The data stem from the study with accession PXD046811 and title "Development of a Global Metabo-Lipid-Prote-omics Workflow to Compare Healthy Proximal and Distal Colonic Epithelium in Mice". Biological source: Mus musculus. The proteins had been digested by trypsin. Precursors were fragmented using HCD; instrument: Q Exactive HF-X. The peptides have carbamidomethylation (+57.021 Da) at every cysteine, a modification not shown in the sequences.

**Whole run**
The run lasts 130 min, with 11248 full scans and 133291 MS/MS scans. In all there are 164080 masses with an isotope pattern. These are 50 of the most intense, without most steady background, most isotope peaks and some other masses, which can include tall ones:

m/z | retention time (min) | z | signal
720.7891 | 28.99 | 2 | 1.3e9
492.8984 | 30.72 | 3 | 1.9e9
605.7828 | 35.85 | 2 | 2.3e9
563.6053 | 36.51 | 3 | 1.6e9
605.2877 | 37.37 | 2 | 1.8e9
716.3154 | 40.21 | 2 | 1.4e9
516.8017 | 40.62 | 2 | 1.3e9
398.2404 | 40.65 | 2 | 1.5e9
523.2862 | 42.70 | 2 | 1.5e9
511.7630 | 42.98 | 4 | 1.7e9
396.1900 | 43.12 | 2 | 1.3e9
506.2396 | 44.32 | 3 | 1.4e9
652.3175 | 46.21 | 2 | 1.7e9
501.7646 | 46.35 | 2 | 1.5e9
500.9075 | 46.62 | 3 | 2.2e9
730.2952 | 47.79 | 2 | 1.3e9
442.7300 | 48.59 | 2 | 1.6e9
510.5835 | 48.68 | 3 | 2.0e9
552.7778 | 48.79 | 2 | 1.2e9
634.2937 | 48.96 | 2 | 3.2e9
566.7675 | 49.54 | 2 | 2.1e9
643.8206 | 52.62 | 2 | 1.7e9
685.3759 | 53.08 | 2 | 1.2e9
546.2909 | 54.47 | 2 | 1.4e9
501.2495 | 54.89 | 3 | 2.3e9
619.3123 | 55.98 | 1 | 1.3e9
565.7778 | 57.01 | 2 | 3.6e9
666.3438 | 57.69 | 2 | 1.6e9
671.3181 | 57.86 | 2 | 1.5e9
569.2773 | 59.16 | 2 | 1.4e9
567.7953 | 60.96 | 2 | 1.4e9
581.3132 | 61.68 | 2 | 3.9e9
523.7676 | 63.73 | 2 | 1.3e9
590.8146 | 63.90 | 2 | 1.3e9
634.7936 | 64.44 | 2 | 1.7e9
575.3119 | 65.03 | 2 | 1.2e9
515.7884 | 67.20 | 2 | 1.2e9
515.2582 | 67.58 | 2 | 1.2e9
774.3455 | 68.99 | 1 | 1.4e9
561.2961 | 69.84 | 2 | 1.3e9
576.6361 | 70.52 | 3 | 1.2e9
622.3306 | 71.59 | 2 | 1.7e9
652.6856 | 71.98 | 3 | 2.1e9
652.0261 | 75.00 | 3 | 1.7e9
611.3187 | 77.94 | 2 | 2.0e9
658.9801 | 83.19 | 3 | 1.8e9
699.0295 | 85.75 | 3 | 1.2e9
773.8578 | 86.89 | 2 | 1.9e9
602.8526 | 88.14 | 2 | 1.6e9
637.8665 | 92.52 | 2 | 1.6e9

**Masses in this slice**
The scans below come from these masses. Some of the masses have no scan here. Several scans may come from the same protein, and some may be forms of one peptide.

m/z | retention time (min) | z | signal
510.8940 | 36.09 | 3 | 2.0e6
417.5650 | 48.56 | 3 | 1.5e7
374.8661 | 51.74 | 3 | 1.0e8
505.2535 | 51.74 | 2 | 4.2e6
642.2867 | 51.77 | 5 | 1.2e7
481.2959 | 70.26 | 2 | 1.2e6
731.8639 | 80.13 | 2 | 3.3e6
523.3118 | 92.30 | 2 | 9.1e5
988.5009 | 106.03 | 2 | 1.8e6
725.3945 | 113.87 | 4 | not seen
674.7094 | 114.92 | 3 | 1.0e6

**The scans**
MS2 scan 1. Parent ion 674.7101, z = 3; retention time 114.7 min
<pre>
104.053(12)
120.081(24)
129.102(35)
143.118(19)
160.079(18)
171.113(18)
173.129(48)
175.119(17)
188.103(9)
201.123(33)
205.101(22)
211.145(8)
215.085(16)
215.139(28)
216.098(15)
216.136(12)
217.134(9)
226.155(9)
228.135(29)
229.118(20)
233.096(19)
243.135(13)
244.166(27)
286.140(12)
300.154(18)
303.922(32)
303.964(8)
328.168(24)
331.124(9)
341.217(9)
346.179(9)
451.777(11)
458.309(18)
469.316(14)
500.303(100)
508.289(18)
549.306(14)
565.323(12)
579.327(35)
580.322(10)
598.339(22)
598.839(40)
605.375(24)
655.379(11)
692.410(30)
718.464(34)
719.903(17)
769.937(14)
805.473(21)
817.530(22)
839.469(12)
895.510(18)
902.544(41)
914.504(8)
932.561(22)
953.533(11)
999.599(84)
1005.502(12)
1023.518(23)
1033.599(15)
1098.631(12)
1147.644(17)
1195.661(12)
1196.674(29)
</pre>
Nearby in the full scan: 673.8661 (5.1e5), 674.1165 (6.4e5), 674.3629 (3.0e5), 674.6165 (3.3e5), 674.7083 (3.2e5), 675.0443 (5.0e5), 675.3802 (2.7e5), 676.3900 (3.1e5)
Labelled peaks:
500.303: y9(2+)
999.599: y9
902.544: y8
579.327: y5
692.410: y6
605.375: y11-17(2+)
120.081: imm(F)
328.168: b3-18
1023.518: b9
205.101: a2
233.096: b2
508.289: y4
895.510: y16(2+)
175.119: y1
215.085: b2-18
104.053: imm(M)
1005.502: b9-18
451.777: y8(2+)
346.179: b3
Possible sequences: {"MTLESFSKVPPLIASFVR": "90%"}
Source protein: Glutathione S-transferase omega-1 (Gsto1, O09131)
Likely also present: GGLLGDLASSDVAVELPFTLMHPKPK (4+), giving b3 228.135, y2 244.166, b4 341.217, y4 469.316, y10 1195.661

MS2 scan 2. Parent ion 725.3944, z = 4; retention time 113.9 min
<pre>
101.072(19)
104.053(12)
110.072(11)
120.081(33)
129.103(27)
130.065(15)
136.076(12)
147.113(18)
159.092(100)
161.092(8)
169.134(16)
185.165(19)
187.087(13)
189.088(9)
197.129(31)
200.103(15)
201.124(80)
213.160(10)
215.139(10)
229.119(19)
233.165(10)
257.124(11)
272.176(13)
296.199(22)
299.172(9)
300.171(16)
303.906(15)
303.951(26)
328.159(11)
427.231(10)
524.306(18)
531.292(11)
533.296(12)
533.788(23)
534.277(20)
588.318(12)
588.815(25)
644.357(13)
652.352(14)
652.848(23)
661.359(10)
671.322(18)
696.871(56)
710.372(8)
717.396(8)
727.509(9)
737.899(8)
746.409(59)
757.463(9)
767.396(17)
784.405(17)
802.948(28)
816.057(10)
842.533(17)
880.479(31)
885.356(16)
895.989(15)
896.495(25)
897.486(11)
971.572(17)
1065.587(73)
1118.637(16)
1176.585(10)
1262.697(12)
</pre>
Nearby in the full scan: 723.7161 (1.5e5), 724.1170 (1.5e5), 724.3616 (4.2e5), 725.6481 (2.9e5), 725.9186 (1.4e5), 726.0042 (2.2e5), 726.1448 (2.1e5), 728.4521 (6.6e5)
Labelled peaks:
159.092: imm(W)
201.124: a2
1065.587: y9
746.409: y13(2+)
696.871: y12(2+)
880.479: y7-17
197.129: PV internal
802.948: y14(2+)
129.103: y1-18
896.495: y15(2+)+i
588.815: y10-17(2+)
652.848: y11-17(2+)
296.199: PVV internal
534.277: y4
101.072: imm(Q)
185.165: VI-28 internal
229.119: b2
147.113: y1
524.306: b5
671.322: y5
784.405: y6
767.396: y6-17
169.134: PV-28 internal
300.171: LW internal
200.103: AQ internal
895.989: y15(2+)
652.352: y11-18(2+)
272.176: LW-28 internal
533.296: y9(2+)
136.076: imm(Y)
588.318: y10-18(2+)
110.072: imm(H)
328.159: AQQ internal
257.124: QQ internal
897.486: y7
661.359: y11(2+)
213.160: VI internal
427.231: VAQQ internal
299.172: VAQ internal
737.899: y13-17(2+)
Possible sequences: {"DIPVVIDADGLWLVAQQPALIHSYHK": "99%"}
Source protein: ATP-dependent (S)-NAD(P)H-hydrate dehydratase (Naxd, Q9CZ42)

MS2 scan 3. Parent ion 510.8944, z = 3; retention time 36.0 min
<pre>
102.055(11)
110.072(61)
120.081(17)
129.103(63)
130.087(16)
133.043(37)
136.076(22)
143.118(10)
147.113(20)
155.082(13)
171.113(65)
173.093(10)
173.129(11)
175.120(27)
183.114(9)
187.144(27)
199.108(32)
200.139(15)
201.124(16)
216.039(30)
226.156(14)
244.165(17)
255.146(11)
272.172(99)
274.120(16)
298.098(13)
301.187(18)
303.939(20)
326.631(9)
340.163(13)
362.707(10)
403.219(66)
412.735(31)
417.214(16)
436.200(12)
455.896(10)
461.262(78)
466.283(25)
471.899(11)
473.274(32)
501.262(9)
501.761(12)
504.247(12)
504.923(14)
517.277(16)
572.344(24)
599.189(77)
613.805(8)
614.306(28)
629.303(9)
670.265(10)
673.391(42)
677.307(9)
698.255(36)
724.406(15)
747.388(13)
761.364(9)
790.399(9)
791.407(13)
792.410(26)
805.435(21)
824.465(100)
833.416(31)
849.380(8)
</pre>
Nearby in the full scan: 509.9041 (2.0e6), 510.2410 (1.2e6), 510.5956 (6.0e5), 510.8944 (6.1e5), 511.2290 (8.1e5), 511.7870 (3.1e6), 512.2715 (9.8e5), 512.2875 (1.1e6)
Labelled peaks:
599.189: b5
129.103: y1-18
110.072: imm(H)
673.391: y7
133.043: imm(C(cam))
698.255: b6
473.274: y5
833.416: y8
572.344: y6
147.113: y1
301.187: y3
244.165: y2
417.214: y8(2+)
130.087: y1-17
226.156: y2-18
298.098: b2
102.055: imm(E)
670.265: a6
Possible sequences: {"HCEDGVCTVTAGPK": "99%"}
Source protein: Nuclear factor NF-kappa-B p105 subunit (Nfkb1, P25799)

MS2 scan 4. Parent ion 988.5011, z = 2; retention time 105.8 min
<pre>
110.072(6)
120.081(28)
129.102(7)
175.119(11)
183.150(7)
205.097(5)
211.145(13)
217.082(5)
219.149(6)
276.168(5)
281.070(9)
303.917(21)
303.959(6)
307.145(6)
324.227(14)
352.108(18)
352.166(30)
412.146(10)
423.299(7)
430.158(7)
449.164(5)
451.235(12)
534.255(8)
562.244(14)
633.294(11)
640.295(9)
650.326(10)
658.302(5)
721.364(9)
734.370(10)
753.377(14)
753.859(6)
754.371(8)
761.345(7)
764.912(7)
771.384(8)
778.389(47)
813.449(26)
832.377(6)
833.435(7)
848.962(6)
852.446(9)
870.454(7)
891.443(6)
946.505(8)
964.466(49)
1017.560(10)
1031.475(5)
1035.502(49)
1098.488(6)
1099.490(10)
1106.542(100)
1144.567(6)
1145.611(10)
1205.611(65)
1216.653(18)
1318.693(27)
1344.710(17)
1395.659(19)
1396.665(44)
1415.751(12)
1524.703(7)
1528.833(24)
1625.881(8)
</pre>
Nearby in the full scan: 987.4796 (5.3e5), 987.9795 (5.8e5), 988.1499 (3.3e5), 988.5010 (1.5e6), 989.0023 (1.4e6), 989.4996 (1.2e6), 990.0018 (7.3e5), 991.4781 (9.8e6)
Labelled peaks:
1106.542: y10
1205.611: y11
964.466: y8
1035.502: y9
778.389: y7
1318.693: y12
1528.833: y14
324.227: PLL internal
753.377: b8-18
211.145: PL internal
175.119: y1
633.294: y5-17
650.326: y5
852.446: b9-18
721.364: y6
640.295: b7-18
754.371: b8-17
771.384: b8
183.150: PL-28 internal
870.454: b9
423.299: PLLV internal
430.158: b5-18
764.912: y14(2+)
276.168: y2
658.302: b7
217.082: b2
Possible sequences: {"TN(+0.98)GSSPLLVAAWGACTLTR": "98%"}
Source protein: ATP-dependent (S)-NAD(P)H-hydrate dehydratase (Naxd, Q9CZ42)

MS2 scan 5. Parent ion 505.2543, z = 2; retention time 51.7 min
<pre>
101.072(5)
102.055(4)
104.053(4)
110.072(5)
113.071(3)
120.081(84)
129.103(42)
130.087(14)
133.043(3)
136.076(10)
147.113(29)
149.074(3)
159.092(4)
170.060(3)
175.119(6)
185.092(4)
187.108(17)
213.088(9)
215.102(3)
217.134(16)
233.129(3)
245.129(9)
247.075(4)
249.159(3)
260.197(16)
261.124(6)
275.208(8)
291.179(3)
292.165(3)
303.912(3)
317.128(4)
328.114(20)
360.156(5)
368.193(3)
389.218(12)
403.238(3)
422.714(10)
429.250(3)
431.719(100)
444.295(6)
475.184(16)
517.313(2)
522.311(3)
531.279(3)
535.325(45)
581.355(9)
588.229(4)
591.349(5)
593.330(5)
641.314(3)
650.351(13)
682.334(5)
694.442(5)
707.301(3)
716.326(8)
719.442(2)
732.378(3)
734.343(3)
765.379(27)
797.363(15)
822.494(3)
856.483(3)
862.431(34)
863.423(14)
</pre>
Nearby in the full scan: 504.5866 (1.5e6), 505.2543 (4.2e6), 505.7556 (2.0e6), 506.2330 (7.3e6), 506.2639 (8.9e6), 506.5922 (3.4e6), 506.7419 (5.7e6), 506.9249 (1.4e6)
Labelled peaks:
431.719: y7(2+)
120.081: imm(F)
535.325: y4
129.103: y1-18
862.431: y7
147.113: y1
765.379: y6
328.114: PDD internal
217.134: a2
475.184: b4
130.087: y1-17
650.351: y5
389.218: PYK internal
136.076: imm(Y)
422.714: y7-18(2+)
245.129: b2
213.088: PD internal
716.326: PDDPYK internal
275.208: y2
261.124: PY internal
360.156: b3
185.092: PD-28 internal
588.229: PDDPY internal
233.129: PY-28 internal
292.165: YK internal
517.313: y4-18
Possible sequences: {"FPDDPYKK": "99%"}
Source protein: Glutathione S-transferase omega-1 (Gsto1, O09131)

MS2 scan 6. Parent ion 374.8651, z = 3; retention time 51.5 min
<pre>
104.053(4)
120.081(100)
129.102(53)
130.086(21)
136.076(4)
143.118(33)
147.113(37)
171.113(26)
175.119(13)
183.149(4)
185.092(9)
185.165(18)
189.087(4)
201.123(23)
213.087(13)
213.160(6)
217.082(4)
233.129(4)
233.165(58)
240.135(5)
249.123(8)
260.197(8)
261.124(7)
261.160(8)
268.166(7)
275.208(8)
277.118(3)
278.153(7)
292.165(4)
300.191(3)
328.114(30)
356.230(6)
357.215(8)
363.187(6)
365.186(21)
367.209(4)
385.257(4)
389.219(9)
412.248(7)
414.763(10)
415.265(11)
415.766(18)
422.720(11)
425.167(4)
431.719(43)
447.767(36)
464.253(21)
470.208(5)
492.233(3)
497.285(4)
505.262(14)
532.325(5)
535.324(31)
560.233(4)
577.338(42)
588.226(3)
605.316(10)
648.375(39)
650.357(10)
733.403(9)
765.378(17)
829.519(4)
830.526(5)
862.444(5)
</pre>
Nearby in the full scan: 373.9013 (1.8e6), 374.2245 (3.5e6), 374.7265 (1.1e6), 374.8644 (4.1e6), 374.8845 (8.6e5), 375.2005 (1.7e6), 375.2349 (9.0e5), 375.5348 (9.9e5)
Compared with scan 5, this peptide measures about 113.08 Da heavier. The two peak together, so the shorter may have broken off the longer in the ion source. The peaks in common include scan 5's y1, y2, y4, y5, y6 and y7(2+).
Labelled peaks:
120.081: imm(F)
233.165: a2
129.102: y1-18
431.719: y7(2+)
147.113: y1
535.324: y4
328.114: PDD internal
130.086: y1-17
765.378: y6
650.357: y5
389.219: PYK internal
275.208: y2
261.160: b2
268.166: y4(2+)
136.076: imm(Y)
425.167: PDDP internal
Possible sequences: {"LFPDDPYKK": "99%"}
Source protein: Glutathione S-transferase omega-1 (Gsto1, O09131)

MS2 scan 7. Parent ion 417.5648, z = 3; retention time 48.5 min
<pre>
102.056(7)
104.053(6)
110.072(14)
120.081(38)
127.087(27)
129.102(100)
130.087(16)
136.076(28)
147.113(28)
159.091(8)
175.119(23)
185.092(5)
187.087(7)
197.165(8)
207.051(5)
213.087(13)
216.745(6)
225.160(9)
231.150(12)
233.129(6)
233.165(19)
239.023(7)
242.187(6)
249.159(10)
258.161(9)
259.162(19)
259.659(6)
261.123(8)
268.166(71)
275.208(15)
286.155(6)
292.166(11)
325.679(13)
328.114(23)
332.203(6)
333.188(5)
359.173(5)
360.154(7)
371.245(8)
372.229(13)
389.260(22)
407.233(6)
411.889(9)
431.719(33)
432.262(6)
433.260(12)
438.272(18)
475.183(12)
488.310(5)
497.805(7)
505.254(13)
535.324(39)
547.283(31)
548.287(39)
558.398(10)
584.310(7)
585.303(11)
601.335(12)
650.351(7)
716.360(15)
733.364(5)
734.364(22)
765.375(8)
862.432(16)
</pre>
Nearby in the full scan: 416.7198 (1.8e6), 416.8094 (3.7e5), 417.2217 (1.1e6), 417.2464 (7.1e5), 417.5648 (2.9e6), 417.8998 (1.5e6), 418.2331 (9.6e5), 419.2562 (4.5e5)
Against scan 6, this peptide measures about 128.10 Da heavier. Recurring here: that scan's y1, y2, y4, y4(2+), y5, y6 and y7(2+).
Labelled peaks:
129.102: y1-18
268.166: y4(2+)
535.324: y4
120.081: imm(F)
431.719: y7(2+)
136.076: imm(Y)
147.113: y1
328.114: PDD internal
438.272: y3
862.432: y7
130.087: y1-17
275.208: y2
716.360: b6
372.229: b3-17
505.254: y8(2+)
213.087: PD internal
325.679: y5(2+)
601.335: b5
475.183: FPDD internal
292.166: b5-18(2+)
225.160: b2-17
411.889: precursor-17(3+)
261.123: PY internal
371.245: b3-18
765.375: y6
650.351: y5
584.310: b5-17
360.154: FPD internal
242.187: b2
233.129: PY-28 internal
185.092: PD-28 internal
Possible sequences: {"KLFPDDPYKK": "99%"}
Source protein: Glutathione S-transferase omega-1 (Gsto1, O09131)

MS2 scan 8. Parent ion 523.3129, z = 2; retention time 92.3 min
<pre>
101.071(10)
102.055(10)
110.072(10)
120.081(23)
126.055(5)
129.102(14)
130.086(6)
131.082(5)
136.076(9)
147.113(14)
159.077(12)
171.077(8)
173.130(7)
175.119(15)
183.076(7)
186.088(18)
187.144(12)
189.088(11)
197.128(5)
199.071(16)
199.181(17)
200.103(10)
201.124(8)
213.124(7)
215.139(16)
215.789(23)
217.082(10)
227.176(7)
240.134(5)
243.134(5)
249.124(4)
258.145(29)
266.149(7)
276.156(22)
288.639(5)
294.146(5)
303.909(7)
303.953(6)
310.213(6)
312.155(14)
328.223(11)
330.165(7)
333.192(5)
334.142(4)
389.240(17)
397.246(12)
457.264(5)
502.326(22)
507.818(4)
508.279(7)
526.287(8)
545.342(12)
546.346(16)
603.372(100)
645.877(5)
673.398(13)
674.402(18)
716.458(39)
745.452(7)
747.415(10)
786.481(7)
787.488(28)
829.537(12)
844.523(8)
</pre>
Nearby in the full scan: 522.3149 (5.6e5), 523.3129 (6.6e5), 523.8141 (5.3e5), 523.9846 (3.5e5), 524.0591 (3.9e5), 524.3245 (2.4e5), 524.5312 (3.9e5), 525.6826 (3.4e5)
Labelled peaks:
603.372: y5
716.458: y6
258.145: y2-18
276.156: y2
502.326: y4
199.181: LI-28 internal
389.240: y3
199.071: b2-18
215.139: IT internal
312.155: b3-18
129.102: y1-18
147.113: y1
829.537: y7
187.144: IT-28 internal
189.088: a2
328.223: LIT internal
102.055: a1
217.082: b2
201.124: SL internal
526.287: b5-18
173.130: SL-28 internal
330.165: b3
227.176: LI internal
130.086: y1-17
310.213: LIT-18 internal
457.264: TLIE internal
197.128: IT-18 internal
243.134: IE internal
Possible sequences: {"ESLITLIEK": "99%"}
Source protein: Carboxypeptidase D (Cpd, O89001)

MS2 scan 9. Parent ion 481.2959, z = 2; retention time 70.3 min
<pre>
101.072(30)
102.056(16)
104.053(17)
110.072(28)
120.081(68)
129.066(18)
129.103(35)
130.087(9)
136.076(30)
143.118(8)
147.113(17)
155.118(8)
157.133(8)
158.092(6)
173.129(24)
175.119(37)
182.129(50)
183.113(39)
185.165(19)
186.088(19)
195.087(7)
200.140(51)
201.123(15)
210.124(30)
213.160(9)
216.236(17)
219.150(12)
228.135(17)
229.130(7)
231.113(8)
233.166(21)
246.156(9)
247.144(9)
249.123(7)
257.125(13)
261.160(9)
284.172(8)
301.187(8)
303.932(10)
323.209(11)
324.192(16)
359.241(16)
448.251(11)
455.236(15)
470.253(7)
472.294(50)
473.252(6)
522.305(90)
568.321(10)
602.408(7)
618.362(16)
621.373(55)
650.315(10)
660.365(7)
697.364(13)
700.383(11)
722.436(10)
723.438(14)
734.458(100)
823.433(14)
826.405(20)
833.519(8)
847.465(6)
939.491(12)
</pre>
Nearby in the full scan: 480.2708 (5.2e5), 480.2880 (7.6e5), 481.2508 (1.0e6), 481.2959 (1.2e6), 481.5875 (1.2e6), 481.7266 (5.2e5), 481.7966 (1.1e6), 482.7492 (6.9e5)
Labelled peaks:
734.458: y6
522.305: y4
621.373: y5
200.140: a2
472.294: precursor-18(2+)
175.119: y1
101.072: a1
136.076: imm(Y)
210.124: b2-18
185.165: VL-28 internal
228.135: b2
324.192: b3-17
359.241: y3
323.209: b3-18
213.160: VL internal
246.156: y2
833.519: y7
229.130: y2-17
158.092: y1-17
Possible sequences: {"QVLVYLAR": "99%"}
Source protein: Carboxypeptidase D (Cpd, O89001)

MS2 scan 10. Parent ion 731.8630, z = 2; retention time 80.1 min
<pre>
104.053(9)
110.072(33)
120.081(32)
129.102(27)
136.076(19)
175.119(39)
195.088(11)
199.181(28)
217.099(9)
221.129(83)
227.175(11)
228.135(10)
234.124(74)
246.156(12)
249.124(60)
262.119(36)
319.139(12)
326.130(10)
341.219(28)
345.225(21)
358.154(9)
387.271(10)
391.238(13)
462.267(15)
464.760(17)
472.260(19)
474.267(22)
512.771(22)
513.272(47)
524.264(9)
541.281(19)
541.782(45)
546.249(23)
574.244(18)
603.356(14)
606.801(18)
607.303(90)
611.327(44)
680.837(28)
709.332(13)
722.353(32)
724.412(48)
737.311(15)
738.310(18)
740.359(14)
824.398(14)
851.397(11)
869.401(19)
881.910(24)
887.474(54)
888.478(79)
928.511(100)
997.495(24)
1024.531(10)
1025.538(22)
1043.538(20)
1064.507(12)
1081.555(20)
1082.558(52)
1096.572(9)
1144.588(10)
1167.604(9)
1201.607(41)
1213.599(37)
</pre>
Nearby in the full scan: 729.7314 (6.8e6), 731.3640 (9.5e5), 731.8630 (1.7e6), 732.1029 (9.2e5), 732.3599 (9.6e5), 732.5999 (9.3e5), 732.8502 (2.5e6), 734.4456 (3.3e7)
Labelled peaks:
928.511: y8
234.124: a2
513.272: y9-18(2+)
1201.607: y11
175.119: y1
262.119: b2
120.081: imm(F)
1043.538: y9
464.760: y8(2+)
319.139: b3
387.271: y3
1144.588: y10
Possible sequences: {"NFGTDPEVTDLVR": "99%"}
Source protein: Carboxypeptidase D (Cpd, O89001)

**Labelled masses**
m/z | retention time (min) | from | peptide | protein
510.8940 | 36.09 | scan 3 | HCEDGVCTVTAGPK | Nfkb1
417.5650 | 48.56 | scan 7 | KLFPDDPYKK | Gsto1
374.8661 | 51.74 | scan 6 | LFPDDPYKK | Gsto1
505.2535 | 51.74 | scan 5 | FPDDPYKK | Gsto1
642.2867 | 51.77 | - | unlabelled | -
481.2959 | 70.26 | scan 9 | QVLVYLAR | Cpd
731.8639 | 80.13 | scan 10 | NFGTDPEVTDLVR | Cpd
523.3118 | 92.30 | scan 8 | ESLITLIEK | Cpd
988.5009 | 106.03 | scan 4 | TN(+0.98)GSSPLLVAAWGACTLTR | Naxd
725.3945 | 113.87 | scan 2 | DIPVVIDADGLWLVAQQPALIHSYHK | Naxd
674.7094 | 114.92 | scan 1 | MTLESFSKVPPLIASFVR | Gsto1

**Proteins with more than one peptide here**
- Scans 1, 5, 6 and 7: 4 peptides of Glutathione S-transferase omega-1 (Gsto1, O09131). These scans cover residues 101-110 and 115-132 of its 240 residues.
- Scans 2 and 4: 2 peptides of ATP-dependent (S)-NAD(P)H-hydrate dehydratase (Naxd, Q9CZ42). These scans cover residues 171-196 and 292-310 of its 343 residues.
- Scans 8, 9 and 10: 3 peptides of Carboxypeptidase D (Cpd, O89001). These scans cover residues 146-153, 370-378 and 583-595 of its 1377 residues.